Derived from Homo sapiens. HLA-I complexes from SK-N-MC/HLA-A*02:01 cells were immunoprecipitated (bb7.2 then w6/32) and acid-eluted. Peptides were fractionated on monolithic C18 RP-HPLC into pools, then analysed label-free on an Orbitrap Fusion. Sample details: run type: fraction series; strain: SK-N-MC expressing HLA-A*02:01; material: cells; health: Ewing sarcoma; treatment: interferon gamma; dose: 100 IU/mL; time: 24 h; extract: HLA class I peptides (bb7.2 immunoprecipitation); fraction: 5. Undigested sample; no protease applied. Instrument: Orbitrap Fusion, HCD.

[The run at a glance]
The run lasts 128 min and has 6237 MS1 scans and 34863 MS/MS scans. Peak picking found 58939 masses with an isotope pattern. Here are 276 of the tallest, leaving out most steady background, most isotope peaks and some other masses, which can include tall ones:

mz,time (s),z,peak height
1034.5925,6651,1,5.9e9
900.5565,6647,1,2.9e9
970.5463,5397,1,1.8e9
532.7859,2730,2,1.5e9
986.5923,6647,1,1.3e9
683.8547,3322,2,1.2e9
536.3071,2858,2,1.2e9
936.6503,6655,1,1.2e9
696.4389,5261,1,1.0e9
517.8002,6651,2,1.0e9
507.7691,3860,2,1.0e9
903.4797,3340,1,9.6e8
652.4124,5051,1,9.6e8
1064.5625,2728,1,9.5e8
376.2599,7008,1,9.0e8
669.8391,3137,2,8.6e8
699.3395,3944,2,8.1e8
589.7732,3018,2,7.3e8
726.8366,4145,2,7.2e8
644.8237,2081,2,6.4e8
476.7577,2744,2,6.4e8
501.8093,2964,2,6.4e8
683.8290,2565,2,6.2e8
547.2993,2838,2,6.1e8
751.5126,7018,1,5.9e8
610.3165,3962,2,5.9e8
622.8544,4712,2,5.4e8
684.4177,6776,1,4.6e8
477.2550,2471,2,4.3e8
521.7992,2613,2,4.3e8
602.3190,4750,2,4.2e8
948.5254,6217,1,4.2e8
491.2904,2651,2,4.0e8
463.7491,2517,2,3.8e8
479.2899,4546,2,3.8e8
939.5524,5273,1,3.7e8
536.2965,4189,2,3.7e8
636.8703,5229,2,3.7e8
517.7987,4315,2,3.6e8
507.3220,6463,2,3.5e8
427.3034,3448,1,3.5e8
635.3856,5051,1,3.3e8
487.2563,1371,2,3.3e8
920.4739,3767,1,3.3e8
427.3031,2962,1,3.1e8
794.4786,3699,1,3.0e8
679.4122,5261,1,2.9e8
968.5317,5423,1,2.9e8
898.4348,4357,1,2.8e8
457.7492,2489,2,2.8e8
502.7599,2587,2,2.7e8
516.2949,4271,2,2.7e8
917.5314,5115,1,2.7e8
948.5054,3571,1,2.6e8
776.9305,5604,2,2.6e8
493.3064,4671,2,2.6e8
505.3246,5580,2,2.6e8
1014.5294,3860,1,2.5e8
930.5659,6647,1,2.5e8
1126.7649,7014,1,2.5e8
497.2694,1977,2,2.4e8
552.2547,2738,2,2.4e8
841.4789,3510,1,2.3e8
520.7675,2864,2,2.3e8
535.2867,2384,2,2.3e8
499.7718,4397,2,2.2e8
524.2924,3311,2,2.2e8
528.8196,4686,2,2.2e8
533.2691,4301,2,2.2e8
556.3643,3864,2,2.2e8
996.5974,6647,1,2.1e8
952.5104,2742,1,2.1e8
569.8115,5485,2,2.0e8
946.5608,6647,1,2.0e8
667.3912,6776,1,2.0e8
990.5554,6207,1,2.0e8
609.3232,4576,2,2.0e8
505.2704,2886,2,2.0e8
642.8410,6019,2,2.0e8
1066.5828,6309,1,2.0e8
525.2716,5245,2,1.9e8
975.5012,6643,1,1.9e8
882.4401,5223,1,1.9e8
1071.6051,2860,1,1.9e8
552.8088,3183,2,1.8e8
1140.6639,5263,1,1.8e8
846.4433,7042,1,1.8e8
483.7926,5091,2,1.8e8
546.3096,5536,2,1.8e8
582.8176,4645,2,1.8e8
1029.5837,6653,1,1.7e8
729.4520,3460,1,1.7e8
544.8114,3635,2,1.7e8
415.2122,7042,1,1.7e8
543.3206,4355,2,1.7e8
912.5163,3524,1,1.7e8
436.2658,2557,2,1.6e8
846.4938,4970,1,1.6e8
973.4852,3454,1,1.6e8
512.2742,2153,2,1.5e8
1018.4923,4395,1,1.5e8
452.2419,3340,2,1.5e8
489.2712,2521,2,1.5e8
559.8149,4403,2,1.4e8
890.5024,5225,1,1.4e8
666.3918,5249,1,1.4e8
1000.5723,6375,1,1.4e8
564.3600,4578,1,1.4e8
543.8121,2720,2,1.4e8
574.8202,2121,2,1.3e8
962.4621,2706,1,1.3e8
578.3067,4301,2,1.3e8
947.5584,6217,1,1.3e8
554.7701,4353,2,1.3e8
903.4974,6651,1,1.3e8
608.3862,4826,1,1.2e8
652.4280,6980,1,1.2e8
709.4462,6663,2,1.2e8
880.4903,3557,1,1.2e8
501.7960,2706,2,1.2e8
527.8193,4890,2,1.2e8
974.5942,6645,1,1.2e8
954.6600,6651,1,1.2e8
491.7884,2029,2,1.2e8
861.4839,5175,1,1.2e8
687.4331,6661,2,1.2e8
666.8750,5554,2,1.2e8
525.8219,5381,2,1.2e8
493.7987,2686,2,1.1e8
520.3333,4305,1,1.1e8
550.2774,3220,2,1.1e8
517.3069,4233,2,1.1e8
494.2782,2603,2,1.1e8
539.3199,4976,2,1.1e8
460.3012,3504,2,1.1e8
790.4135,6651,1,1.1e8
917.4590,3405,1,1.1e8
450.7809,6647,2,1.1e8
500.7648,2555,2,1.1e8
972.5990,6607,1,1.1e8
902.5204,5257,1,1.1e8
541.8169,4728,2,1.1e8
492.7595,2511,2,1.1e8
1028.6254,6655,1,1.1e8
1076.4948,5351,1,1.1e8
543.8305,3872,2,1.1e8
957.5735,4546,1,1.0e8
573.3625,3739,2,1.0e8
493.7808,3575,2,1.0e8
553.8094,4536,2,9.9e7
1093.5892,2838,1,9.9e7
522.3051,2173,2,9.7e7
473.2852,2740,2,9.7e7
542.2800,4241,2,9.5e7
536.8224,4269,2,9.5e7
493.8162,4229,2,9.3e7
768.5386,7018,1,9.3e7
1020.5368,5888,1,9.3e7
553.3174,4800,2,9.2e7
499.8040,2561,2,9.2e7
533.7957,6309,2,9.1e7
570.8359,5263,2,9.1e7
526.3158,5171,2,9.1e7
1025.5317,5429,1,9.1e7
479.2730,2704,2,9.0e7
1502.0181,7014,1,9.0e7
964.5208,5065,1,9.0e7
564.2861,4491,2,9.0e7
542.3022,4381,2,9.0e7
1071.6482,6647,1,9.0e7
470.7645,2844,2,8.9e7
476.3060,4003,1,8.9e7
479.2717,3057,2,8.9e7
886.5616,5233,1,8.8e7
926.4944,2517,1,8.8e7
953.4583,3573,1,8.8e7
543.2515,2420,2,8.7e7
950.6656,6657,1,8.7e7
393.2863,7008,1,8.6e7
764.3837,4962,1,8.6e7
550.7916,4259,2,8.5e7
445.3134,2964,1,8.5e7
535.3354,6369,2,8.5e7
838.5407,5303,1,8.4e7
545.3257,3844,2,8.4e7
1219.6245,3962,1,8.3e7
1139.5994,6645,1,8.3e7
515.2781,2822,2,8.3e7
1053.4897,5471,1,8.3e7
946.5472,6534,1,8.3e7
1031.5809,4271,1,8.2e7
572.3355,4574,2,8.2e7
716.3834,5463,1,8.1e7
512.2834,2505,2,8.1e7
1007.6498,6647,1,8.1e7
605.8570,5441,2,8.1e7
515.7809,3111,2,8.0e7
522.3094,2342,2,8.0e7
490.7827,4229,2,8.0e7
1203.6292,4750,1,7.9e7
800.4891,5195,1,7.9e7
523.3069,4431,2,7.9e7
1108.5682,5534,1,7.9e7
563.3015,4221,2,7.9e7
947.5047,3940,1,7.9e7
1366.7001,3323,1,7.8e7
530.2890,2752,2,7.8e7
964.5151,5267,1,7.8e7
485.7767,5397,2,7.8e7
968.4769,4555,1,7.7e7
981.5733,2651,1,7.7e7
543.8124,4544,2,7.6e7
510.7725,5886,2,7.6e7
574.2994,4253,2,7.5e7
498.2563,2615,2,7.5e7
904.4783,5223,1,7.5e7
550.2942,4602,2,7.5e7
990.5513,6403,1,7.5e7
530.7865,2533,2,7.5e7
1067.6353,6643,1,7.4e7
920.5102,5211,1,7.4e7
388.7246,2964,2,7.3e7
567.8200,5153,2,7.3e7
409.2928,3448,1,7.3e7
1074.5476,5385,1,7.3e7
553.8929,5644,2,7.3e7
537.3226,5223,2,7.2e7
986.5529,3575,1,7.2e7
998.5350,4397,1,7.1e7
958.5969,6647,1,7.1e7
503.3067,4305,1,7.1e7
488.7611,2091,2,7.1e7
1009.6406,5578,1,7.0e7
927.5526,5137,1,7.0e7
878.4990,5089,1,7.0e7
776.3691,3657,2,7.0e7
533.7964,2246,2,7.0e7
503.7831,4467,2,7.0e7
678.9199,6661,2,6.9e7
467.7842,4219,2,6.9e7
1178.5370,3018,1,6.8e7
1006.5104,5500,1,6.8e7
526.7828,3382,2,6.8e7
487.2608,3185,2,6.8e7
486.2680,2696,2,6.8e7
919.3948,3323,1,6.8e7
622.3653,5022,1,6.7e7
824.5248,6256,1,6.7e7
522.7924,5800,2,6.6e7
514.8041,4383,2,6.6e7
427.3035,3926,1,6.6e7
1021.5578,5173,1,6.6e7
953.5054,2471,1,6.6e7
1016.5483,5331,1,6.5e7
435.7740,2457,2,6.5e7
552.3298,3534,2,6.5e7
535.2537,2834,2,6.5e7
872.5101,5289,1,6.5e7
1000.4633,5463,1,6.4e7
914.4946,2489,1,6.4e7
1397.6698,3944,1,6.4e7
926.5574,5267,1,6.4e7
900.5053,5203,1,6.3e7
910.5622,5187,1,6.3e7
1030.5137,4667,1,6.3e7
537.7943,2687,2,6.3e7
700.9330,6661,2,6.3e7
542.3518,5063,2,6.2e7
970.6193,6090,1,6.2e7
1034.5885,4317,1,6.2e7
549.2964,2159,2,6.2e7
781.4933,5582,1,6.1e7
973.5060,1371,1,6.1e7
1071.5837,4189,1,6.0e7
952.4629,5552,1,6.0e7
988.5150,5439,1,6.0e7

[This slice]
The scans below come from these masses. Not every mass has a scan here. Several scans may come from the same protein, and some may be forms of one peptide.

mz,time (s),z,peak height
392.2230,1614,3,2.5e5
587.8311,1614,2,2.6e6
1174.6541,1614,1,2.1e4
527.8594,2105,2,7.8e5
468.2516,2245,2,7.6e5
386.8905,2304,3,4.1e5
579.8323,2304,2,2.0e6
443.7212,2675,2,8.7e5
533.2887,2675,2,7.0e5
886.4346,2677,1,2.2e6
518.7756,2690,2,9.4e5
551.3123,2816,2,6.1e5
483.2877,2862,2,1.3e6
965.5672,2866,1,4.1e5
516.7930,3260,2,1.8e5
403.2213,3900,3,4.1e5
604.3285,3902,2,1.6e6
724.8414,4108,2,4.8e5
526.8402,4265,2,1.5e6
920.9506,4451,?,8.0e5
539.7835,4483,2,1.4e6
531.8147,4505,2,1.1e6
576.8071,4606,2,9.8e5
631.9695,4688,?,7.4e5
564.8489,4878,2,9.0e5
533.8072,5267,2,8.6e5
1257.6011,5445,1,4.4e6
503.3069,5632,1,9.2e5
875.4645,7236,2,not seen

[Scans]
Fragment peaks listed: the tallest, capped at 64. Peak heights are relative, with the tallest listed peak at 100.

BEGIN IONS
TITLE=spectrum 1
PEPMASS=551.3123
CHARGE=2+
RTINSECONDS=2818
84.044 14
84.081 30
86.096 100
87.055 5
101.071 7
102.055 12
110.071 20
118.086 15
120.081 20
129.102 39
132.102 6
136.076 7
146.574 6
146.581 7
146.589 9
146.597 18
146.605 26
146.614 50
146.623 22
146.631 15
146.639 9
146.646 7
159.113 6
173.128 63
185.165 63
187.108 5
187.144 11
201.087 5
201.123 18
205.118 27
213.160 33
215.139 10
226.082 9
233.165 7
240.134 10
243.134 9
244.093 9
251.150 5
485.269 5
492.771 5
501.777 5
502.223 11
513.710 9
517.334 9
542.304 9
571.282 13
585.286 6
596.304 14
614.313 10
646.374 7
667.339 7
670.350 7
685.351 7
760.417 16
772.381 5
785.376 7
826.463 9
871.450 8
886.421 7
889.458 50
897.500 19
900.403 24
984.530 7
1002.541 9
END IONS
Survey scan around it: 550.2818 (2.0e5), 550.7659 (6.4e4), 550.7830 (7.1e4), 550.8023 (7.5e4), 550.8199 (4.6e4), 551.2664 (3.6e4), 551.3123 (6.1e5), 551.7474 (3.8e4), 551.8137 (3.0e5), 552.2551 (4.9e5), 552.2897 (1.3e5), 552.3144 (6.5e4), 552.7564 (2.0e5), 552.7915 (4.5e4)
Shortlist:
  VLENEKLASV (99%)
Source protein: Glutamyl-tRNA(Gln) amidotransferase subunit A, mitochondrial (QRSL1, Q9H0R6)
Peak labels: 84.044 (Imm-E-H2O); 84.081 (Imm-K-NH3); 86.096 (Imm-L/I); 87.055 (Imm-N); 102.055 (Imm-E); 118.086 (y1); 185.165 (a2); 187.108 (y2-H2O); 205.118 (y2); 213.160 (b2); 485.269 (internal NEKL); 492.771 (b9^2); 501.777 (y9^2); 517.334 (y5); 542.304 (prec-H2O^2); 585.286 (b5); 646.374 (y6); 760.417 (y7); 826.463 (b7); 871.450 (y8-H2O); 889.458 (y8); 897.500 (b8); 984.530 (b9); 1002.541 (y9)

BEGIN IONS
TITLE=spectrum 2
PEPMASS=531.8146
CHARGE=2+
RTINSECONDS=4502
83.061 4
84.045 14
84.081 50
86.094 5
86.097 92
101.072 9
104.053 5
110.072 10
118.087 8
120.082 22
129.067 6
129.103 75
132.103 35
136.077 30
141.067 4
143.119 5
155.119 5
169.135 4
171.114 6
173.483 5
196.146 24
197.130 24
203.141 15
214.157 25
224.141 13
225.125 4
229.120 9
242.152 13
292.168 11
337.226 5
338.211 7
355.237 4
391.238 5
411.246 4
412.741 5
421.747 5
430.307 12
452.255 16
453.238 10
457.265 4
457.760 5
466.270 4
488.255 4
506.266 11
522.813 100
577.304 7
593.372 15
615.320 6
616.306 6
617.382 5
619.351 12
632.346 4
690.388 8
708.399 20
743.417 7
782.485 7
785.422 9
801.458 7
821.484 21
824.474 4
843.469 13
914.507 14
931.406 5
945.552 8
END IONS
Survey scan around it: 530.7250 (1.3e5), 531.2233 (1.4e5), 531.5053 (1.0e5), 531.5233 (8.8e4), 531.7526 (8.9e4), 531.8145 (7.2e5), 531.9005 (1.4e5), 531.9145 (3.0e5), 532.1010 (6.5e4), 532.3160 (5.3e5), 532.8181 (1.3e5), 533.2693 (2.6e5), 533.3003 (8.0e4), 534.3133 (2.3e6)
Shortlist:
  QLLDYKVAL (99%)
Source protein: Glutamyl aminopeptidase (ENPEP, Q07075)
Peak labels: 84.045 (Imm-Q-NH3); 84.081 (Imm-K-NH3); 86.097 (Imm-L/I); 101.072 (a1); 132.103 (y1); 136.077 (Imm-Y); 143.119 (internal VA-CO); 171.114 (internal VA); 203.141 (y2); 214.157 (a2); 224.141 (b2-H2O); 225.125 (b2-NH3); 229.120 (internal LD); 242.152 (b2); 292.168 (internal YK); 337.226 (b3-H2O); 338.211 (b3-NH3); 355.237 (b3); 391.238 (internal YKV); 411.246 (y7^2); 421.747 (b7-H2O^2); 430.307 (y4); 452.255 (b4-H2O); 453.238 (b4-NH3); 457.265 (b8-H2O^2); 457.760 (b8-NH3^2); 466.270 (b8^2); 506.266 (internal DYKV); 522.813 (prec-H2O^2); 593.372 (y5); 615.320 (b5-H2O); 616.306 (b5-NH3); 690.388 (y6-H2O); 708.399 (y6); 743.417 (b6-H2O); 821.484 (y7); 843.469 (b7-NH3); 914.507 (b8-NH3)

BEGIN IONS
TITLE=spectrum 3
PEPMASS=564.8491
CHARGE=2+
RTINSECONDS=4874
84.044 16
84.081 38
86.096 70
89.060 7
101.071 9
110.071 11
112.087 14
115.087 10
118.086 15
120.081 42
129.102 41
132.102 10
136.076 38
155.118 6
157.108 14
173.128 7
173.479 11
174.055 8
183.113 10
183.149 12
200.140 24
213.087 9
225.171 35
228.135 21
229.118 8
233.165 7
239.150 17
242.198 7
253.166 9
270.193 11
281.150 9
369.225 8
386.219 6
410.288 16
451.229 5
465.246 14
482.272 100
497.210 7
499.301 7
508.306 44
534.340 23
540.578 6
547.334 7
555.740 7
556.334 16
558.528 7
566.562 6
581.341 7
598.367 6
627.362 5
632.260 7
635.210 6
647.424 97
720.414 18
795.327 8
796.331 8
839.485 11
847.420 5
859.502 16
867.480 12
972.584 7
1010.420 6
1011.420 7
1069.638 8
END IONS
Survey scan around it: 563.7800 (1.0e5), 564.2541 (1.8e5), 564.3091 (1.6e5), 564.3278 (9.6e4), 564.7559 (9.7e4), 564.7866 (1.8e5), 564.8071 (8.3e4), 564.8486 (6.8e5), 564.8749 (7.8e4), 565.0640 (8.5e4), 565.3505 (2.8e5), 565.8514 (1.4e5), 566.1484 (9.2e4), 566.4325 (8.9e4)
Shortlist:
  RLPDVRFLI (99%)
Source protein: Symplekin (SYMPK, Q92797)
Peak labels: 86.096 (Imm-L/I); 112.087 (Imm-R-NH3); 120.081 (Imm-F); 132.102 (y1); 213.087 (internal PD); 242.198 (a2); 253.166 (b2-NH3); 270.193 (b2); 369.225 (b6^2); 465.246 (b4-NH3); 482.272 (b4); 499.301 (b8^2); 556.334 (prec-NH3^2); 581.341 (b5); 647.424 (y5); 720.414 (b6-NH3); 859.502 (y7); 867.480 (b7-NH3); 972.584 (y8)

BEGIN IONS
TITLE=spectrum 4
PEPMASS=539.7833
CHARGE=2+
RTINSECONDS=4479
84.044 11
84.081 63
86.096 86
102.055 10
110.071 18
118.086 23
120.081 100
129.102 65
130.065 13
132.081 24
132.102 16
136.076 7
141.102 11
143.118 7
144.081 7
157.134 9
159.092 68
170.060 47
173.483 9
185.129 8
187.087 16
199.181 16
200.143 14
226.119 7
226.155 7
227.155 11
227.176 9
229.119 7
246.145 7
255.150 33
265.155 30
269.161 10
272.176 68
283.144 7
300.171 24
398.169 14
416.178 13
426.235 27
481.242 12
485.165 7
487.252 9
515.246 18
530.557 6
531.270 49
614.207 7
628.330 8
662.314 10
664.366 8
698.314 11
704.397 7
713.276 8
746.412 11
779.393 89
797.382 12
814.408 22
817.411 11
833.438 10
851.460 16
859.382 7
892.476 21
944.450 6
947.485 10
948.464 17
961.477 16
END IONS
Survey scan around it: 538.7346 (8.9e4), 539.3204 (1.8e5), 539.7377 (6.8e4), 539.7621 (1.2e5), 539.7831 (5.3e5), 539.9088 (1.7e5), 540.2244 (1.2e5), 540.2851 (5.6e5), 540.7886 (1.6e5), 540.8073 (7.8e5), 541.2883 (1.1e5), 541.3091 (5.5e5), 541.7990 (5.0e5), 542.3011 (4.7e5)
Shortlist:
  WIDDKGVFV (99%)
Source protein: Integrator complex assembly factor WDR73 (WDR73, Q6P4I2)
Peak labels: 84.081 (Imm-K-NH3); 86.096 (Imm-L/I); 118.086 (y1); 120.081 (Imm-F); 159.092 (Imm-W); 229.119 (internal ID); 265.155 (y2); 272.176 (a2); 300.171 (b2); 416.178 (internal DDKG); 481.242 (b8^2); 531.270 (prec-NH3^2); 664.366 (y6); 698.314 (b6-NH3); 779.393 (y7); 797.382 (b7-NH3); 814.408 (b7); 892.476 (y8); 944.450 (b8-NH3); 961.477 (b8)

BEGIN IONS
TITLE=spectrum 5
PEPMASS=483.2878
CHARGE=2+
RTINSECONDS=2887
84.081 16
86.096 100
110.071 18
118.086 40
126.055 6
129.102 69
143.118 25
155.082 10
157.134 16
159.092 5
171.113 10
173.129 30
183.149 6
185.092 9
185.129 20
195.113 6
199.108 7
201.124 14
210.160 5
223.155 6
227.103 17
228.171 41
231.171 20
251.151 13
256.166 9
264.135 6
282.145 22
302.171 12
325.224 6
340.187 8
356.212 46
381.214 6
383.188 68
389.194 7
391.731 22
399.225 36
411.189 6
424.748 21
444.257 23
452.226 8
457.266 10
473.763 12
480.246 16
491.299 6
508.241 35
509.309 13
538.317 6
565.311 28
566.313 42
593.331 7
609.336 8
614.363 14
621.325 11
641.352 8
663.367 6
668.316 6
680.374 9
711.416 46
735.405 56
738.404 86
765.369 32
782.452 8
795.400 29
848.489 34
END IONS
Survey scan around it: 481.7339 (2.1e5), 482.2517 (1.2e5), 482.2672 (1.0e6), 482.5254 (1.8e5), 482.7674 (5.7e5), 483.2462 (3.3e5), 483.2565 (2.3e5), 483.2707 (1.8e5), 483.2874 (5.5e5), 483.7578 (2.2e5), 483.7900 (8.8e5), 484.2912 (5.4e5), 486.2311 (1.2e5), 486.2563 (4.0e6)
Shortlist:
  KVPPSPELV (99%)
Source protein: Symplekin (SYMPK, Q92797)
Peak labels: 84.081 (Imm-K-NH3); 86.096 (Imm-L/I); 118.086 (y1); 210.160 (b2-H2O); 228.171 (b2); 231.171 (y2); 264.135 (internal PPS-H2O); 282.145 (internal PPS); 325.224 (b3); 340.187 (internal PEL); 381.214 (internal VPPS); 411.189 (internal PSPE); 424.748 (b8^2); 457.266 (y4); 491.299 (b5-H2O); 508.241 (internal PPSPE); 509.309 (b5); 621.325 (internal PPSPEL); 641.352 (y6); 735.405 (b7); 738.404 (y7); 848.489 (b8)
Probable second peptide in the scan: HLSNIPPSV (2+, m/z 482.27): 251.151 (b2); 302.171 (y3); 399.225 (y4); 452.226 (b4); 565.311 (b5)

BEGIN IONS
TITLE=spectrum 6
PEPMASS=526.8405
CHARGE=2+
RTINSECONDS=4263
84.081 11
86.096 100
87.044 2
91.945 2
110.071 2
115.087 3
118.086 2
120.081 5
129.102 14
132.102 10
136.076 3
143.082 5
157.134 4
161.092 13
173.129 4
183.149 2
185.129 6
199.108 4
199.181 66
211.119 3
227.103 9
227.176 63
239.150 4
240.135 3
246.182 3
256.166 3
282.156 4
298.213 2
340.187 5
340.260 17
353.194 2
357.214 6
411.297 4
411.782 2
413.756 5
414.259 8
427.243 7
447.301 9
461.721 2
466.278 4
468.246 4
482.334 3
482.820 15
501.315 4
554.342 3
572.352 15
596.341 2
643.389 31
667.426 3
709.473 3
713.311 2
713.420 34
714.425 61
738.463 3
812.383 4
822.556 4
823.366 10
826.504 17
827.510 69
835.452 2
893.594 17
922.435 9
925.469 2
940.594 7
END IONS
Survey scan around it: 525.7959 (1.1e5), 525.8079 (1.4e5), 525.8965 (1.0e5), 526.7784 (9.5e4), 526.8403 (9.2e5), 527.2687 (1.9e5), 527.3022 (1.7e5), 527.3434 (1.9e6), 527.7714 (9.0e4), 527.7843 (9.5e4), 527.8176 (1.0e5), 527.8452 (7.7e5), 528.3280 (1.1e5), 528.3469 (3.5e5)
Shortlist:
  IIIPEIQKV (90%)
Source protein: Exportin-2 (CSE1L, P55060)
Peak labels: 84.081 (Imm-K-NH3); 86.096 (Imm-L/I); 118.086 (y1); 199.108 (internal PE-CO); 199.181 (a2); 227.103 (internal PE); 227.176 (b2); 246.182 (y2); 340.187 (internal IPE); 340.260 (b3); 357.214 (y6^2); 413.756 (y7^2); 468.246 (internal PEIQ); 596.341 (internal PEIQK); 713.420 (y6); 826.504 (y7)
Probable second peptide in the scan: LLLAAARLAAA (2+, m/z 527.34): 161.092 (y2); 411.297 (b4); 482.334 (b5); 501.315 (y5); 572.352 (y6); 643.389 (y7); 709.473 (b7); 714.425 (y8); 822.556 (b8); 827.510 (y9); 893.594 (b9); 940.594 (y10)

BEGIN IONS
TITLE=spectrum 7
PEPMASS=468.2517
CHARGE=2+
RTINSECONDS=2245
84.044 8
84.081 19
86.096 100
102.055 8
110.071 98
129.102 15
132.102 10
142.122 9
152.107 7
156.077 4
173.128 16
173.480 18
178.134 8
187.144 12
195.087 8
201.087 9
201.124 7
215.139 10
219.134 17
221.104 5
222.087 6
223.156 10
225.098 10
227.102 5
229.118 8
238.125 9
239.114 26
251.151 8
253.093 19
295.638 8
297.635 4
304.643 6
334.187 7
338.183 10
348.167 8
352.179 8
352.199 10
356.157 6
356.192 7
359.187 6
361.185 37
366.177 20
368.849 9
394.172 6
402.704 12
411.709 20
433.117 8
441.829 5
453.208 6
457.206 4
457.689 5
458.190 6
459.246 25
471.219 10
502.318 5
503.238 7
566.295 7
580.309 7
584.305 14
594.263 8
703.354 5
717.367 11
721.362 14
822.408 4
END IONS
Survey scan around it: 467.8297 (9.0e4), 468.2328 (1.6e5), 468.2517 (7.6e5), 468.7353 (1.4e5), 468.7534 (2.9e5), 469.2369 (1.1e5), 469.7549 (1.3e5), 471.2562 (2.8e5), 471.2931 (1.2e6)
Shortlist:
  LTHIDHSL (99%)
Source protein: Methionine--tRNA ligase, cytoplasmic (MARS1, P56192)
Peak labels: 86.096 (Imm-L/I); 110.071 (Imm-H); 132.102 (y1); 187.144 (a2); 201.124 (y2-H2O); 215.139 (b2); 219.134 (y2); 221.104 (internal TH-H2O); 223.156 (internal HI-CO); 225.098 (internal HS); 229.118 (internal ID); 239.114 (internal TH); 251.151 (internal HI); 253.093 (internal DH); 334.187 (b3-H2O); 338.183 (y3-H2O); 352.179 (y6-H2O^2); 352.199 (b3); 356.192 (y3); 359.187 (b6^2); 361.185 (y6^2); 366.177 (internal HID); 402.704 (b7^2); 411.709 (y7^2); 453.208 (y4-H2O); 459.246 (prec-H2O^2); 471.219 (y4); 503.238 (internal HIDH); 566.295 (y5-H2O); 580.309 (b5); 584.305 (y5); 703.354 (y6-H2O); 717.367 (b6); 721.362 (y6); 822.408 (y7)

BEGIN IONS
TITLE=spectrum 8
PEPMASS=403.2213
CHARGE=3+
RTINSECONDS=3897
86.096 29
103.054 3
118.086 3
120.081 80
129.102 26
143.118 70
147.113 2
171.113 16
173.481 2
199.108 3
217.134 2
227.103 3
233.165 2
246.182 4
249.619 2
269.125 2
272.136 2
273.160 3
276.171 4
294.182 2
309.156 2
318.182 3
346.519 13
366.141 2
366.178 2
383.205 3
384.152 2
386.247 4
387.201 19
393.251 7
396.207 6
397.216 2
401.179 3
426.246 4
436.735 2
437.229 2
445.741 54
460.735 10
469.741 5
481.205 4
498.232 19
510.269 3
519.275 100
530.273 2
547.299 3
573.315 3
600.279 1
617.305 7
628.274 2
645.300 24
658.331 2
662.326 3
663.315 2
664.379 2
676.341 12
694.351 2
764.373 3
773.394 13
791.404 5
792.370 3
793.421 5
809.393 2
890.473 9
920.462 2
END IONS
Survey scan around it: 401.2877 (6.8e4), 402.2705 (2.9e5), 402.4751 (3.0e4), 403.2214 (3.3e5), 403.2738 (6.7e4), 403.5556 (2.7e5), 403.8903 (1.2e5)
Shortlist:
  GLFPERDFKV (99%)
Source protein: Integrator complex assembly factor WDR73 (WDR73, Q6P4I2)
Peak labels: 86.096 (Imm-L/I); 118.086 (y1); 120.081 (Imm-F); 143.118 (a2); 171.113 (b2); 199.108 (internal PE-CO); 227.103 (internal PE); 246.182 (y2); 272.136 (internal RD); 276.171 (internal FK); 318.182 (b3); 346.519 (y8^3); 383.205 (internal PER); 393.251 (y3); 397.216 (y6^2); 401.179 (internal ERD); 436.735 (y7-H2O^2); 437.229 (y7-NH3^2); 445.741 (y7^2); 498.232 (internal PERD); 510.269 (y8-H2O^2); 519.275 (y8^2); 530.273 (internal FPER); 547.299 (internal RDFK); 645.300 (internal PERDF); 664.379 (y5); 773.394 (internal PERDFK); 793.421 (y6); 890.473 (y7)

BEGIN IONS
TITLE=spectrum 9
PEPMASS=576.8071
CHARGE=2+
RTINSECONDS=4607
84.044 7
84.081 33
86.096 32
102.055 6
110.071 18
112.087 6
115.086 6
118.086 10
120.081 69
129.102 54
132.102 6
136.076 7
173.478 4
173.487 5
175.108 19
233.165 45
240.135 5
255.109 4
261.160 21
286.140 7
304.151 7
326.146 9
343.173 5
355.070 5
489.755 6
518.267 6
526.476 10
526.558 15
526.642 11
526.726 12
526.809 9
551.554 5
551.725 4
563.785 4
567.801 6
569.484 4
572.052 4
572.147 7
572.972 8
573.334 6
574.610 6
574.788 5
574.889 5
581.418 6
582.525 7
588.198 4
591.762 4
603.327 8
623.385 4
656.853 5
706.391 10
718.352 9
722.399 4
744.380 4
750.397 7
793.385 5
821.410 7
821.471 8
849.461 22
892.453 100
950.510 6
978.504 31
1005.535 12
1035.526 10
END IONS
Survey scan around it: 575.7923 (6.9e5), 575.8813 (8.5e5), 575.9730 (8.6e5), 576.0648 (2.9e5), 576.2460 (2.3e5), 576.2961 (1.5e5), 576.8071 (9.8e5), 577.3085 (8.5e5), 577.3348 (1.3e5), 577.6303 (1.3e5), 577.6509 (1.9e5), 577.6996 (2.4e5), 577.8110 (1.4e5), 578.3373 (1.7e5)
Shortlist:
  FLADRFVEGV (99%)
Source protein: Methionine--tRNA ligase, cytoplasmic (MARS1, P56192)
Peak labels: 84.044 (Imm-E-H2O); 86.096 (Imm-L/I); 102.055 (Imm-E); 112.087 (Imm-R-NH3); 118.086 (y1); 120.081 (Imm-F); 175.108 (y2); 233.165 (a2); 261.160 (b2); 286.140 (y3-H2O); 304.151 (y3); 343.173 (internal ADR); 489.755 (b8^2); 518.267 (b9^2); 567.801 (prec-H2O^2); 603.327 (b5); 706.391 (y6); 722.399 (a6); 750.397 (b6); 821.410 (y7); 821.471 (a7); 849.461 (b7); 892.453 (y8); 950.510 (a8); 978.504 (b8); 1005.535 (y9); 1035.526 (b9)

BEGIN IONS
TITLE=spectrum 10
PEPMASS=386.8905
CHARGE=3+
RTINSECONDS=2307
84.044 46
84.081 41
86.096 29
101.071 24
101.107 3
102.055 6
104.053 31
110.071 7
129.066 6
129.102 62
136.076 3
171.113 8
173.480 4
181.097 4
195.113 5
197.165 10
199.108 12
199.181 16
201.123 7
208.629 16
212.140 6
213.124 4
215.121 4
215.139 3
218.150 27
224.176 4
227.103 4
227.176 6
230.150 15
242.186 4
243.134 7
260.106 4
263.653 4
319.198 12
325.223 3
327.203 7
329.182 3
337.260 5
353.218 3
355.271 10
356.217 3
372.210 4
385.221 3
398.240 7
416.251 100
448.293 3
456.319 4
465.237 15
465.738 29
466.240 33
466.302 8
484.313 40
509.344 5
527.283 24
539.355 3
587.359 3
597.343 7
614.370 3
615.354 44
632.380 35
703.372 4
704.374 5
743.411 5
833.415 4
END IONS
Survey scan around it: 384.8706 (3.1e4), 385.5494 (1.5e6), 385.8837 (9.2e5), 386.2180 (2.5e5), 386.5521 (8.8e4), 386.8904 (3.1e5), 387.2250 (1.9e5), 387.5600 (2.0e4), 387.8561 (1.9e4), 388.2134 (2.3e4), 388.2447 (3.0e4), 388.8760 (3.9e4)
Shortlist:
  KLLEMQPTKA (99%)
Source protein: Sorting nexin-19 (SNX19, Q92543)
Peak labels: 84.044 (Imm-E-H2O); 84.081 (Imm-K-NH3); 86.096 (Imm-L/I); 101.071 (Imm-Q); 101.107 (a1); 102.055 (Imm-E); 104.053 (Imm-M); 171.113 (internal PT-CO); 181.097 (internal PT-H2O); 199.108 (internal PT); 199.181 (internal LL-CO); 201.123 (y2-NH3); 208.629 (y4^2); 212.140 (internal TK-H2O); 215.139 (internal LE-CO); 218.150 (y2); 224.176 (b2-H2O); 227.176 (internal LL); 230.150 (internal TK); 242.186 (b2); 243.134 (internal LE); 260.106 (internal MQ); 263.653 (y5-H2O^2); 319.198 (y3); 327.203 (internal PTK); 337.260 (b3-H2O); 355.271 (b3); 356.217 (internal LLE); 372.210 (b6^2); 398.240 (y4-H2O); 416.251 (y4); 456.319 (a4); 466.302 (b4-H2O); 484.313 (b4); 527.283 (y5-NH3); 587.359 (a5); 597.343 (b5-H2O); 615.354 (b5); 743.411 (b6)

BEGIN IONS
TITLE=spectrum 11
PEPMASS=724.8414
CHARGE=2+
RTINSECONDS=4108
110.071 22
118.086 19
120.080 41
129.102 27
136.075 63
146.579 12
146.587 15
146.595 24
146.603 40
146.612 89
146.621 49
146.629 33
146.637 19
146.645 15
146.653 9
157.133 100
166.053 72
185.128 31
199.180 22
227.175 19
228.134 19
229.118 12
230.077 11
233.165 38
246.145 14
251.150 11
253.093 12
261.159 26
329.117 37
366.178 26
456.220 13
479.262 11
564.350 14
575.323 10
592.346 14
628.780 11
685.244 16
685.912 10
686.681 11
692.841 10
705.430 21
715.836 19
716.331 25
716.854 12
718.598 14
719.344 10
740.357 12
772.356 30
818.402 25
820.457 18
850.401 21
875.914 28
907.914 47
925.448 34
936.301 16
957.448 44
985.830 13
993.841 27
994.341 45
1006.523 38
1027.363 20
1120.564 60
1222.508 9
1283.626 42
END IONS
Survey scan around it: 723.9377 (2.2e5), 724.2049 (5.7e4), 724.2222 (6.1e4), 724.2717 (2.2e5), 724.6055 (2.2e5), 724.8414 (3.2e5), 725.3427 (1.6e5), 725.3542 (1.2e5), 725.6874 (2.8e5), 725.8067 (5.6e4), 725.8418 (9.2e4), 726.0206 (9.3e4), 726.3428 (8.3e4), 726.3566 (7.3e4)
Shortlist:
  ILLDHLDGENYM(ox) (99%)
Source protein: Condensin complex subunit 1 (NCAPD2, Q15021)
Peak labels: 110.071 (Imm-H); 136.075 (Imm-Y); 166.053 (y1); 199.180 (a2); 227.175 (b2); 329.117 (y2); 366.178 (internal LDH); 479.262 (internal LLDH); 564.350 (a5); 592.346 (b5); 692.841 (prec-CH4SO^2); 705.430 (b6); 715.836 (prec-H2O^2); 716.331 (prec-NH3^2); 820.457 (b7); 1006.523 (b9); 1120.564 (b10); 1222.508 (y10); 1283.626 (b11)

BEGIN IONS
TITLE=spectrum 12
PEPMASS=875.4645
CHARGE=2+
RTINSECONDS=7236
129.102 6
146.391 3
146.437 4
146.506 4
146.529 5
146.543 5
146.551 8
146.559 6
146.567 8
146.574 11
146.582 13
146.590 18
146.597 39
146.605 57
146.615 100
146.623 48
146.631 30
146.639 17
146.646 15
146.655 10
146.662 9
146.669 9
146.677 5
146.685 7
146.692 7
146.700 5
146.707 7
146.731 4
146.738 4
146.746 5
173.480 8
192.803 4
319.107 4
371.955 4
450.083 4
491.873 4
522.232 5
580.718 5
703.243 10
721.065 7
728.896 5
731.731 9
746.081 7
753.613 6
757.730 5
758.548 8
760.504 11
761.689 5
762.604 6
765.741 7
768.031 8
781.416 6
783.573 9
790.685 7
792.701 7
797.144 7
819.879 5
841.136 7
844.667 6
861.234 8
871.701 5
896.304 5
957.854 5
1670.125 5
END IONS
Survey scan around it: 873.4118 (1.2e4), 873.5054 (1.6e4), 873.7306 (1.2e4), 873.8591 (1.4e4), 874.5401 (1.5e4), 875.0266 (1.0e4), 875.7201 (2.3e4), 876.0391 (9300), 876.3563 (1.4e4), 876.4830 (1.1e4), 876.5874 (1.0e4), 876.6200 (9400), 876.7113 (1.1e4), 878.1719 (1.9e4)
Shortlist: unidentified

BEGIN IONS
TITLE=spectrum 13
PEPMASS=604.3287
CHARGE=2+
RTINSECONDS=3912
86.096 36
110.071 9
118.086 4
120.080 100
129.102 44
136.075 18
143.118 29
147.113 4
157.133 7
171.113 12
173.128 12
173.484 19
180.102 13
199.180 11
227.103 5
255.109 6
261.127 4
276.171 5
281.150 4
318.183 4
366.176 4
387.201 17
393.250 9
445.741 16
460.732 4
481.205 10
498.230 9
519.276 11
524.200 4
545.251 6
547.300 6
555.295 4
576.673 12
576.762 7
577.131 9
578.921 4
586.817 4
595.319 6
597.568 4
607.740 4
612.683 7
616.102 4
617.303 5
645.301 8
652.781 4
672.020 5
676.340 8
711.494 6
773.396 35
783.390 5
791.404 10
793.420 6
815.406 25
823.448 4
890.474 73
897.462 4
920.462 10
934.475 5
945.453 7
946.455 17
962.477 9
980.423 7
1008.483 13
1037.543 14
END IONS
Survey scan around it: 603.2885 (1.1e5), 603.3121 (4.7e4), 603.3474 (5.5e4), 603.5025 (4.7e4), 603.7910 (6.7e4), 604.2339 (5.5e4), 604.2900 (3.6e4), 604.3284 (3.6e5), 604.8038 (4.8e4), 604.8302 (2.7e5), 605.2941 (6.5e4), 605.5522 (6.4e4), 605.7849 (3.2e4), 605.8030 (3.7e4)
Same neutral mass as scan 8, at another charge and at about the same time. Recurring here: that scan's b2, b3, y1, y3, y6, y7, y7^2 and y8^2.
Shortlist:
  GLFPERDFKV (99%)
Source protein: Integrator complex assembly factor WDR73 (WDR73, Q6P4I2)
Peak labels: 86.096 (Imm-L/I); 118.086 (y1); 120.080 (Imm-F); 143.118 (a2); 171.113 (b2); 227.103 (internal PE); 276.171 (internal FK); 318.183 (b3); 393.250 (y3); 445.741 (y7^2); 498.230 (internal PERD); 519.276 (y8^2); 547.300 (internal RDFK); 595.319 (prec-H2O^2); 645.301 (internal PERDF); 773.396 (internal PERDFK); 793.420 (y6); 815.406 (b7); 890.474 (y7); 934.475 (a8); 945.453 (b8-NH3); 962.477 (b8); 1037.543 (y8)

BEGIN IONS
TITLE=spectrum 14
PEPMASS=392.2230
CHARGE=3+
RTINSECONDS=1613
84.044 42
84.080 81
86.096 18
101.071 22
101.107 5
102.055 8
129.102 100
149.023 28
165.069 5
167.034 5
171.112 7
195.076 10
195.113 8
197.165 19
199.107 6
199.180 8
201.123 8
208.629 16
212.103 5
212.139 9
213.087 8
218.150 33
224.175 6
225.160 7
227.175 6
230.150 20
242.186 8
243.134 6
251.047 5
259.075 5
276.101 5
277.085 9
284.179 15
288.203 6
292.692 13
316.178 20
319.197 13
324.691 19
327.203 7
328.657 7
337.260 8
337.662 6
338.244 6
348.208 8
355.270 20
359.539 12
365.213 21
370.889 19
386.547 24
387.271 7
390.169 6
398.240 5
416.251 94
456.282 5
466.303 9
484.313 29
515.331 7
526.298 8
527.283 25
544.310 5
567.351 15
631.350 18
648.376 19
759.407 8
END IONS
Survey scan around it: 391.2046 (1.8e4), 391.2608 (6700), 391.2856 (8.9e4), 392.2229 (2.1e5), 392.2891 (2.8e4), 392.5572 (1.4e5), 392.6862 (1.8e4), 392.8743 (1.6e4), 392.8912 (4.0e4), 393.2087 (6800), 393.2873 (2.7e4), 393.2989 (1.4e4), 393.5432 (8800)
Compared with scan 10, the neutral mass is about 16.00 Da heavier. Shared peaks include scan 10's b2, b3, b4, y2, y3, y4 and y4^2. Shifted by that mass: scan 10's b5 to 631.350, b6 to 759.407.
Shortlist:
  KLLEM(ox)QPTKA (99%)
Source protein: Sorting nexin-19 (SNX19, Q92543)
Peak labels: 84.044 (Imm-E-H2O); 84.080 (Imm-K-NH3); 86.096 (Imm-L/I); 101.071 (Imm-Q); 101.107 (a1); 102.055 (Imm-E); 201.123 (y2-NH3); 208.629 (y4^2); 218.150 (y2); 224.175 (b2-H2O); 225.160 (b2-NH3); 242.186 (b2); 316.178 (b5^2); 319.197 (y3); 327.203 (internal PTK); 337.260 (b3-H2O); 337.662 (y6-NH3^2); 338.244 (b3-NH3); 355.270 (b3); 370.889 (prec-CH4SO^3); 386.547 (prec-NH3^3); 390.169 (internal LEM(ox)); 398.240 (y4-H2O); 416.251 (y4); 466.303 (b4-H2O); 484.313 (b4); 526.298 (y5-H2O); 527.283 (y5-NH3); 544.310 (y5); 567.351 (b5-CH4SO); 631.350 (b5); 759.407 (b6)

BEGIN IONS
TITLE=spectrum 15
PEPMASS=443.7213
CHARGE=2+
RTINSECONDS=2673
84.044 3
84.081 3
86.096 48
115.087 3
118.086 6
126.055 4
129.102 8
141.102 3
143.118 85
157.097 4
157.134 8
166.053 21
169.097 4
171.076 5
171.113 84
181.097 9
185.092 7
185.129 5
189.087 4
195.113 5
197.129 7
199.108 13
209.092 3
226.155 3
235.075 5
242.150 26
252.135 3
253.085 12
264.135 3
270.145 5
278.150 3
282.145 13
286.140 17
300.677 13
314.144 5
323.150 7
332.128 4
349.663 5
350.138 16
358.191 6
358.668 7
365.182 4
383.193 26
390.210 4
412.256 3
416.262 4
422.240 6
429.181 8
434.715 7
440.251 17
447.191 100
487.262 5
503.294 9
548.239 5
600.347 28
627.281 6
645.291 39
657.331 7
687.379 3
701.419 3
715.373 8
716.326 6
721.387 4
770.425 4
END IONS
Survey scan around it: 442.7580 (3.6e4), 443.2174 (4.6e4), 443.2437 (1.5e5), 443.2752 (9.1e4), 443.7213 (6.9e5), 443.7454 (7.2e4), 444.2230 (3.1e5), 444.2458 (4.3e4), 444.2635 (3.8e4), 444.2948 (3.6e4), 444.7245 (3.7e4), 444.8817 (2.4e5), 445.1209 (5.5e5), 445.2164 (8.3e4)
Shortlist:
  GLAPTPPSM(ox) (99%)
Source protein: Ataxin-2 (ATXN2, Q99700)
Peak labels: 86.096 (Imm-L/I); 141.102 (internal AP-CO); 143.118 (a2); 157.097 (internal PS-CO); 157.134 (internal LA-CO); 166.053 (y1); 169.097 (internal AP); 171.113 (b2); 181.097 (internal PT-H2O); 185.092 (internal PS); 185.129 (internal LA); 189.087 (y2-CH4SO); 195.113 (internal PP); 199.108 (internal PT); 235.075 (y2-H2O); 242.150 (b3); 252.135 (internal APT-H2O); 253.085 (y2); 264.135 (internal PPS-H2O); 270.145 (internal APT); 282.145 (internal PPS); 286.140 (y3-CH4SO); 332.128 (y3-H2O); 350.138 (y3); 383.193 (y4-CH4SO); 412.256 (a5); 422.240 (b5-H2O); 429.181 (y4-H2O); 434.715 (prec-H2O^2); 440.251 (b5); 447.191 (y4); 548.239 (y5); 627.281 (y6-H2O); 645.291 (y6); 716.326 (y7); 721.387 (b8)

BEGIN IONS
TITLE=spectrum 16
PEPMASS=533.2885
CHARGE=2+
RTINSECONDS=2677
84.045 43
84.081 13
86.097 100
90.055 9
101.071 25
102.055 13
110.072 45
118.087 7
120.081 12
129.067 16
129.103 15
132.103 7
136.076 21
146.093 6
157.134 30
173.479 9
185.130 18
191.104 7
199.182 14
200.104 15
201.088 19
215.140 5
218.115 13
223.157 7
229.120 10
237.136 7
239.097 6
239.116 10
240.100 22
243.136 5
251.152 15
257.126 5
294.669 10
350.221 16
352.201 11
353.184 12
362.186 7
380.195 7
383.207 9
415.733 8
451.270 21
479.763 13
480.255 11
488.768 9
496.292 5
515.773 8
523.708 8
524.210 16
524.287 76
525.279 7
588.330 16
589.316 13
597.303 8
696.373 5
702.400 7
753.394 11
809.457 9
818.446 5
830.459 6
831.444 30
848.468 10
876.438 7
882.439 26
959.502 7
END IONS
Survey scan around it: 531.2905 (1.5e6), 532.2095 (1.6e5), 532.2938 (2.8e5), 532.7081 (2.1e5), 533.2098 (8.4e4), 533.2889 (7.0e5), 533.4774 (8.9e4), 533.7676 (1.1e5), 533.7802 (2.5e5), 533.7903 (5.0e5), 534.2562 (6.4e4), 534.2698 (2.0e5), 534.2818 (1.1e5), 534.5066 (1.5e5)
Shortlist:
  QQLVHLEQA (99%)
Source protein: Condensin complex subunit 1 (NCAPD2, Q15021)
Peak labels: 84.045 (Imm-E-H2O); 86.097 (Imm-L/I); 90.055 (y1); 101.071 (a1); 102.055 (Imm-E); 110.072 (Imm-H); 200.104 (y2-H2O); 201.088 (y2-NH3); 215.140 (internal LE-CO); 218.115 (y2); 223.157 (internal HL-CO); 237.136 (internal VH); 239.116 (b2-H2O); 240.100 (b2-NH3); 243.136 (internal LE); 251.152 (internal HL); 257.126 (b2); 294.669 (b5-H2O^2); 350.221 (internal LVH); 352.201 (b3-H2O); 353.184 (b3-NH3); 362.186 (internal HLE-H2O); 380.195 (internal HLE); 415.733 (b7-H2O^2); 451.270 (b4-H2O); 479.763 (b8-H2O^2); 480.255 (b8-NH3^2); 488.768 (b8^2); 524.287 (prec-H2O^2); 588.330 (b5-H2O); 589.316 (b5-NH3); 597.303 (y5); 696.373 (y6); 702.400 (b6-NH3); 809.457 (y7); 830.459 (b7-H2O); 831.444 (b7-NH3); 848.468 (b7); 959.502 (b8-NH3)
Probable second peptide in the scan: ALEEQLHQV (2+, m/z 533.78): 118.087 (y1); 185.130 (b2); 383.207 (y3); 496.292 (y4); 753.394 (y6); 882.439 (y7)

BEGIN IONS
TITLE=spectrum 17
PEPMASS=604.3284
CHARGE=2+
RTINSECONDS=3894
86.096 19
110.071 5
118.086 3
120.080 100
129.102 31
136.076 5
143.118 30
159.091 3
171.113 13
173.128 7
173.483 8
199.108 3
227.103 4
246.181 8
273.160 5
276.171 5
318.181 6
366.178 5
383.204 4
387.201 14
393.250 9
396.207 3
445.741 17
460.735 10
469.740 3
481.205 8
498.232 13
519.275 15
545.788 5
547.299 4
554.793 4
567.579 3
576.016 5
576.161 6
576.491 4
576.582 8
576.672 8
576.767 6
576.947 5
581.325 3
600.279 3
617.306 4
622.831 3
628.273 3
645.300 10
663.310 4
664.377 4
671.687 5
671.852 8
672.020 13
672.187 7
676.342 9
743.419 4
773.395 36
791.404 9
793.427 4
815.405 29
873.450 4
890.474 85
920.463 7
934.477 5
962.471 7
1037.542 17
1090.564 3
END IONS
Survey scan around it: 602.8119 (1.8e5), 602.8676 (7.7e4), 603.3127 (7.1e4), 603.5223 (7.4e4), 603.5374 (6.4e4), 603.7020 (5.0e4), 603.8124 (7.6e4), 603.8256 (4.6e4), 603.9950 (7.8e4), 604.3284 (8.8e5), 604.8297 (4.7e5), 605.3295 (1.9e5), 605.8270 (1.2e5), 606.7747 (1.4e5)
Same neutral mass as scan 8, at another charge and at about the same time. Recurring here: scan 8's y1, y2, y3, y5, y6, y7, y7^2 and y8^2.
Shortlist:
  GLFPERDFKV (99%)
Source protein: Integrator complex assembly factor WDR73 (WDR73, Q6P4I2)
Peak labels: 86.096 (Imm-L/I); 118.086 (y1); 120.080 (Imm-F); 143.118 (a2); 171.113 (b2); 199.108 (internal PE-CO); 227.103 (internal PE); 246.181 (y2); 276.171 (internal FK); 318.181 (b3); 383.204 (internal PER); 393.250 (y3); 445.741 (y7^2); 498.232 (internal PERD); 519.275 (y8^2); 545.788 (b9^2); 547.299 (internal RDFK); 645.300 (internal PERDF); 664.377 (y5); 773.395 (internal PERDFK); 793.427 (y6); 815.405 (b7); 873.450 (y7-NH3); 890.474 (y7); 934.477 (a8); 962.471 (b8); 1037.542 (y8); 1090.564 (b9)

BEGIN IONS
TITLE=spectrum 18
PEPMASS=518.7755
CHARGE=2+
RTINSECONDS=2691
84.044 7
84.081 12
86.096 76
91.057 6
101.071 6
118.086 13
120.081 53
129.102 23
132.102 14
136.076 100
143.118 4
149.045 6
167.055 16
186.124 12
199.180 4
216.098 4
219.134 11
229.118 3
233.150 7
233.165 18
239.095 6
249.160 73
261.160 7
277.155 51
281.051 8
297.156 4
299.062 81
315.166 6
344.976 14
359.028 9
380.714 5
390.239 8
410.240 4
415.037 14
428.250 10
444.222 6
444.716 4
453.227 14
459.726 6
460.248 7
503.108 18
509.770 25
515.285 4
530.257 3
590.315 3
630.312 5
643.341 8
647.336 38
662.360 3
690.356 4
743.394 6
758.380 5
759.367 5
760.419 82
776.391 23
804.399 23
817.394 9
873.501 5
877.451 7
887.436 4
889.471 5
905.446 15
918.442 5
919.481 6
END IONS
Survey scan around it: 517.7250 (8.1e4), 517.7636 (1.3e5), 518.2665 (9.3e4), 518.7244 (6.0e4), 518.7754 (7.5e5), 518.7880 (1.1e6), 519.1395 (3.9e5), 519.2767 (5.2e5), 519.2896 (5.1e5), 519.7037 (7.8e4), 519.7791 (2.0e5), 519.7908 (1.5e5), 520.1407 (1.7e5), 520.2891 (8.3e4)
Shortlist:
  FLERGSNTI (99%)
Source protein: Exportin-2 (CSE1L, P55060)
Peak labels: 84.044 (Imm-E-H2O); 86.096 (Imm-L/I); 120.081 (Imm-F); 132.102 (y1); 233.150 (y2); 233.165 (a2); 261.160 (b2); 444.222 (b8-H2O^2); 444.716 (b8-NH3^2); 453.227 (b8^2); 509.770 (prec-H2O^2); 662.360 (a6); 690.356 (b6); 758.380 (y7-H2O); 759.367 (y7-NH3); 776.391 (y7); 804.399 (b7); 877.451 (a8); 887.436 (b8-H2O); 889.471 (y8); 905.446 (b8)
Probable second peptide in the scan: YLIGKESQV (2+, m/z 518.79): 118.086 (y1); 277.155 (b2); 390.239 (b3); 590.315 (y5); 647.336 (y6); 760.419 (y7); 873.501 (y8); 919.481 (b8)

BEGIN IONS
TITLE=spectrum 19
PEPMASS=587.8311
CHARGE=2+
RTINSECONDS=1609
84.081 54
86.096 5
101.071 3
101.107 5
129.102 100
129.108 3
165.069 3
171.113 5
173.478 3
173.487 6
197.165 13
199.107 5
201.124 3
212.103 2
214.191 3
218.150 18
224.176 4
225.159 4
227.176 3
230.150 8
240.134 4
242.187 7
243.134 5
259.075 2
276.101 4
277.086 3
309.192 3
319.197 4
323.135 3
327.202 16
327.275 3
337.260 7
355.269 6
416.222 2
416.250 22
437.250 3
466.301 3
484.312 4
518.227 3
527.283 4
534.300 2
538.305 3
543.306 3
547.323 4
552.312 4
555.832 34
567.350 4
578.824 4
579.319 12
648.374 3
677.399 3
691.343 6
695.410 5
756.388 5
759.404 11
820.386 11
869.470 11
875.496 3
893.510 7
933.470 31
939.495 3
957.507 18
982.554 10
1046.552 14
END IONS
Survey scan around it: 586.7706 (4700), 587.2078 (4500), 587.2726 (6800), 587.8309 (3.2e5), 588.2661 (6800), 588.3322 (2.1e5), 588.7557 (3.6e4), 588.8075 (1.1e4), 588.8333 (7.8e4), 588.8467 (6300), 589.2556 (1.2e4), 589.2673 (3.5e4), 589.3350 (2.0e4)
The same neutral mass as scan 14, at another charge and at about the same time. The peaks in common include scan 14's b2, b3, b4, b6, y2, y3 and y4.
Shortlist:
  KLLEM(ox)QPTKA (99%)
Source protein: Sorting nexin-19 (SNX19, Q92543)
Peak labels: 84.081 (Imm-K-NH3); 86.096 (Imm-L/I); 101.071 (Imm-Q); 101.107 (a1); 201.124 (y2-NH3); 214.191 (a2); 218.150 (y2); 224.176 (b2-H2O); 225.159 (b2-NH3); 242.187 (b2); 309.192 (internal PTK-H2O); 319.197 (y3); 327.202 (internal PTK); 327.275 (a3); 337.260 (b3-H2O); 355.269 (b3); 416.250 (y4); 466.301 (b4-H2O); 484.312 (b4); 518.227 (internal LEM(ox)Q); 527.283 (y5-NH3); 534.300 (b9-H2O^2); 543.306 (b9^2); 555.832 (prec-CH4SO^2); 567.350 (b5-CH4SO); 578.824 (prec-H2O^2); 579.319 (prec-NH3^2); 691.343 (y6); 695.410 (b6-CH4SO); 756.388 (y7-CH4SO); 759.404 (b6); 820.386 (y7); 869.470 (y8-CH4SO); 893.510 (b8-CH4SO); 933.470 (y8); 939.495 (b8-H2O); 957.507 (b8); 982.554 (y9-CH4SO); 1046.552 (y9)

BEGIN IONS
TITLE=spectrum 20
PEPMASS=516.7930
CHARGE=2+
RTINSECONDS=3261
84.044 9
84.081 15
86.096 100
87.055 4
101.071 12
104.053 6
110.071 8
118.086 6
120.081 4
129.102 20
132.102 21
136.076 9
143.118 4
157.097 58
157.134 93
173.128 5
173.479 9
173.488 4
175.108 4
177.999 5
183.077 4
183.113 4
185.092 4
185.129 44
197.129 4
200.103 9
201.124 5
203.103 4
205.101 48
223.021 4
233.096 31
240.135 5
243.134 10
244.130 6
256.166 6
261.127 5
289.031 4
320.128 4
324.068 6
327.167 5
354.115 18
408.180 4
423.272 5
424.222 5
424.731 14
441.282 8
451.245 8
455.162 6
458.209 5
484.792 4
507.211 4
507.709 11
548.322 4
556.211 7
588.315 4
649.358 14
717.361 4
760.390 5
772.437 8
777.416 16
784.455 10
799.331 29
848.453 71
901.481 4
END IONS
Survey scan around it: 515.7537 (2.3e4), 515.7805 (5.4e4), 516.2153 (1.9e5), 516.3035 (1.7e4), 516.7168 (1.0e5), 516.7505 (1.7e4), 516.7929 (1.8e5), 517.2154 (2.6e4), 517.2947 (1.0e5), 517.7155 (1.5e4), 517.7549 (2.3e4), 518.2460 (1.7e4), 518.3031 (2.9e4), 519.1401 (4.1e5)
Shortlist:
  AIAQKLM(ox)EL (99%)
Source protein: Testis-expressed protein 15 (TEX15, Q9BXT5)
Peak labels: 84.044 (Imm-E-H2O); 84.081 (Imm-K-NH3); 86.096 (Imm-L/I); 101.071 (Imm-Q); 104.053 (Imm-M); 132.102 (y1); 157.134 (a2); 185.129 (b2); 200.103 (internal AQ); 243.134 (y2-H2O); 256.166 (b3); 261.127 (internal LM(ox)); 408.180 (y3); 424.731 (y7^2); 441.282 (internal IAQK); 451.245 (b8^2); 484.792 (prec-CH4SO^2); 649.358 (y5); 760.390 (y6-NH3); 772.437 (b7); 777.416 (y6); 784.455 (y7-CH4SO); 848.453 (y7); 901.481 (b8)

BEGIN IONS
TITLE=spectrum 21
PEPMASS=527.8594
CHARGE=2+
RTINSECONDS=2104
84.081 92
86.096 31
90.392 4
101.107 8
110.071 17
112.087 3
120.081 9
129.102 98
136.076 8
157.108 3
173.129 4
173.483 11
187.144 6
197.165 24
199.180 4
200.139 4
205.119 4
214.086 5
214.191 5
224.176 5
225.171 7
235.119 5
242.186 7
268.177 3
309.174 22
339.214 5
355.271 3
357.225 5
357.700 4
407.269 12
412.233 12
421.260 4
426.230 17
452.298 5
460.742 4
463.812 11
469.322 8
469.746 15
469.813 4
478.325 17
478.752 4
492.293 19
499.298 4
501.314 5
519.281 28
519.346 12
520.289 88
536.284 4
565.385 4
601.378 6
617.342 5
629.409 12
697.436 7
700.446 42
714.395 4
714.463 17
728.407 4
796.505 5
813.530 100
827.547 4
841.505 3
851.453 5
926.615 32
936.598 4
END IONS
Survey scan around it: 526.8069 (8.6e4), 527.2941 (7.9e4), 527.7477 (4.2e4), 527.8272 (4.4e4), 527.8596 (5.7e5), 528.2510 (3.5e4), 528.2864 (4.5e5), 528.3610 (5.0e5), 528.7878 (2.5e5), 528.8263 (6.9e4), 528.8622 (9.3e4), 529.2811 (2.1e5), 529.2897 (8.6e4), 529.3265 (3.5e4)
Shortlist:
  KILAKRINV (99%)
Source protein: Large ribosomal subunit protein eL21 (RPL21, P46778)
Peak labels: 84.081 (Imm-K-NH3); 86.096 (Imm-L/I); 101.107 (a1); 112.087 (Imm-R-NH3); 214.191 (a2); 224.176 (b2-H2O); 242.186 (b2); 355.271 (b3); 407.269 (y7^2); 463.812 (y8^2); 469.322 (b8^2); 501.314 (y4); 519.346 (prec-NH3^2); 629.409 (y5); 700.446 (y6); 796.505 (y7-NH3); 813.530 (y7); 926.615 (y8)
Probable second peptide in the scan: RLSYPPHSV (2+, m/z 528.29): 205.119 (y2); 357.225 (b3); 520.289 (b4); 536.284 (y5); 617.342 (b5); 714.395 (b6); 851.453 (b7)

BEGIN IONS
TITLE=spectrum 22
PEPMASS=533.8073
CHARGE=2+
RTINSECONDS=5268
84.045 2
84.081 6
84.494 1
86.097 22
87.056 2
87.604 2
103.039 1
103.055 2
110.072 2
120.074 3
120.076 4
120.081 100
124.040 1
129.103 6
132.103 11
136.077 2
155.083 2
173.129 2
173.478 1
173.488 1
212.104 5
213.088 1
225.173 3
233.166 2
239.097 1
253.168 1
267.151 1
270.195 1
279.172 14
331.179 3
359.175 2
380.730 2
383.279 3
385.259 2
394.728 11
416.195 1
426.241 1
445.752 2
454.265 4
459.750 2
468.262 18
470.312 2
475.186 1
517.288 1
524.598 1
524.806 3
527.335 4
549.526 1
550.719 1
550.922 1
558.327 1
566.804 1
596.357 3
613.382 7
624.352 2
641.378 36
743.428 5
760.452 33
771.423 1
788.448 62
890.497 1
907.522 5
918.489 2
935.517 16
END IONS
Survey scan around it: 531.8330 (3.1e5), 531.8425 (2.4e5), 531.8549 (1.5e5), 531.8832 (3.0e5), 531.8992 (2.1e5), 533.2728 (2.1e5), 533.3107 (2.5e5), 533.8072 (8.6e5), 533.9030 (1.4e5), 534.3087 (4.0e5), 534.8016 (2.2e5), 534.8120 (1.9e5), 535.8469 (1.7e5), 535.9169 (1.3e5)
Shortlist:
  RILSGNFFL (99%)
Source protein: Glutamyl-tRNA(Gln) amidotransferase subunit A, mitochondrial (QRSL1, Q9H0R6)
Peak labels: 86.097 (Imm-L/I); 87.056 (Imm-N); 120.081 (Imm-F); 132.103 (y1); 253.168 (b2-NH3); 270.195 (b2); 279.172 (y2); 383.279 (b3); 394.728 (b7^2); 426.241 (y3); 459.750 (b8-NH3^2); 468.262 (b8^2); 470.312 (b4); 524.806 (prec-H2O^2); 527.335 (b5); 613.382 (a6); 624.352 (b6-NH3); 641.378 (b6); 760.452 (a7); 771.423 (b7-NH3); 788.448 (b7); 907.522 (a8); 918.489 (b8-NH3); 935.517 (b8)

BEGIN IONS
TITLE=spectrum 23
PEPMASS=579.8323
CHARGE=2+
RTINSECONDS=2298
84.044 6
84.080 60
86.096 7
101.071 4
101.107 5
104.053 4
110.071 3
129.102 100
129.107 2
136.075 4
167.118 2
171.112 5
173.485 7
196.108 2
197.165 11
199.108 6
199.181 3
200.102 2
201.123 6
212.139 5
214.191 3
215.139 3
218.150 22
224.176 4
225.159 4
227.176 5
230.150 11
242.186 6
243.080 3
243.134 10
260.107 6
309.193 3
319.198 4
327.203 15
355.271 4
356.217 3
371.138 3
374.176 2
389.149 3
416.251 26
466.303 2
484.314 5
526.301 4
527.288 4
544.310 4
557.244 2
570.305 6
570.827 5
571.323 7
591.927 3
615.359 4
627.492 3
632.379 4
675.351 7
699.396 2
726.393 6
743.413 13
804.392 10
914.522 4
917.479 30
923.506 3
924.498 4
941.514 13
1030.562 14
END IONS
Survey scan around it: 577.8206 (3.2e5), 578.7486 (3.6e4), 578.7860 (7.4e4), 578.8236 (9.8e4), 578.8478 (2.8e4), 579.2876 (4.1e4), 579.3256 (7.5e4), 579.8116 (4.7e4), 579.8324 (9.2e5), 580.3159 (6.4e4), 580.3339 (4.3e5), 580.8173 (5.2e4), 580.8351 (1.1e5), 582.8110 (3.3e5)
The same neutral mass as scan 10, at another charge and at about the same time. Shared peaks include that scan's b2, b3, b4, b5, b6, y2, y3 and y4.
Shortlist:
  KLLEMQPTKA (99%)
Source protein: Sorting nexin-19 (SNX19, Q92543)
Peak labels: 84.044 (Imm-E-H2O); 84.080 (Imm-K-NH3); 86.096 (Imm-L/I); 101.071 (Imm-Q); 101.107 (a1); 104.053 (Imm-M); 171.112 (internal PT-CO); 199.108 (internal PT); 199.181 (internal LL-CO); 201.123 (y2-NH3); 212.139 (internal TK-H2O); 214.191 (a2); 215.139 (internal LE-CO); 218.150 (y2); 224.176 (b2-H2O); 225.159 (b2-NH3); 227.176 (internal LL); 230.150 (internal TK); 242.186 (b2); 243.134 (internal LE); 260.107 (internal MQ); 309.193 (internal PTK-H2O); 319.198 (y3); 327.203 (internal PTK); 355.271 (b3); 356.217 (internal LLE); 371.138 (internal EMQ-H2O); 374.176 (internal LEM); 389.149 (internal EMQ); 416.251 (y4); 466.303 (b4-H2O); 484.314 (b4); 526.301 (y5-H2O); 527.288 (y5-NH3); 544.310 (y5); 570.827 (prec-H2O^2); 571.323 (prec-NH3^2); 615.359 (b5); 675.351 (y6); 726.393 (b6-NH3); 743.413 (b6); 804.392 (y7); 917.479 (y8); 923.506 (b8-H2O); 941.514 (b8); 1030.562 (y9)

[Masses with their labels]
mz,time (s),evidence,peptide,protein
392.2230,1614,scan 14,KLLEM(ox)QPTKA,SNX19
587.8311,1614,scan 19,KLLEM(ox)QPTKA,SNX19
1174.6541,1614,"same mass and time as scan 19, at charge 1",KLLEM(ox)QPTKA,SNX19
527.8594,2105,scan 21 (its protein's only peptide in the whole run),KILAKRINV,RPL21 (rests on one peptide)
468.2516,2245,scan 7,LTHIDHSL,MARS1
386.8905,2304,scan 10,KLLEMQPTKA,SNX19
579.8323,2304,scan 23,KLLEMQPTKA,SNX19
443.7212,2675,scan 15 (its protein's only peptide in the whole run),GLAPTPPSM(ox),ATXN2 (rests on one peptide)
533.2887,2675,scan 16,QQLVHLEQA,NCAPD2
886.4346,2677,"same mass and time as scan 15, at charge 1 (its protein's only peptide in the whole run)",GLAPTPPSM(ox),ATXN2 (rests on one peptide)
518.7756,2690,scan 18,FLERGSNTI,CSE1L
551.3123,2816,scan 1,VLENEKLASV,QRSL1
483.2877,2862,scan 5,KVPPSPELV,SYMPK
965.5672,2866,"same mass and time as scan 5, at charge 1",KVPPSPELV,SYMPK
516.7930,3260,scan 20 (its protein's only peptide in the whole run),AIAQKLM(ox)EL,TEX15 (rests on one peptide)
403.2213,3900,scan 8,GLFPERDFKV,WDR73
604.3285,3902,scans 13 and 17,GLFPERDFKV,WDR73
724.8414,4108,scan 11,ILLDHLDGENYM(ox),NCAPD2
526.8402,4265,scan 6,IIIPEIQKV,CSE1L
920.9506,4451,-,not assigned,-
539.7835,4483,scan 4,WIDDKGVFV,WDR73
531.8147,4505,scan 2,QLLDYKVAL,ENPEP
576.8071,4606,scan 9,FLADRFVEGV,MARS1
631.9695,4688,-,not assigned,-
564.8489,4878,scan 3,RLPDVRFLI,SYMPK
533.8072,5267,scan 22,RILSGNFFL,QRSL1
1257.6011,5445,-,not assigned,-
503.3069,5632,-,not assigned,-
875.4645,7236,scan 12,not assigned,-

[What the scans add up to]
- Scans 1 and 22: 2 peptides of Glutamyl-tRNA(Gln) amidotransferase subunit A, mitochondrial (QRSL1, Q9H0R6). These scans cover residues 376-384 and 515-524 of its 528 residues.
- Scans 3 and 5: 2 peptides of Symplekin (SYMPK, Q92797). These scans cover residues 866-874 and 884-892 of its 1274 residues.
- Scans 4, 8, 13 and 17: 2 peptides of Integrator complex assembly factor WDR73 (WDR73, Q6P4I2). These scans cover residues 32-40 and 67-76 of its 378 residues.
- Scans 6 and 18: 2 peptides of Exportin-2 (CSE1L, P55060). These scans cover residues 711-719 and 825-833 of its 971 residues.
- Scans 7 and 9: 2 peptides of Methionine--tRNA ligase, cytoplasmic (MARS1, P56192). These scans cover residues 121-128 and 395-404 of its 900 residues.
- Scans 11 and 16: 2 peptides of Condensin complex subunit 1 (NCAPD2, Q15021). These scans cover residues 321-332 and 936-944 of its 1401 residues.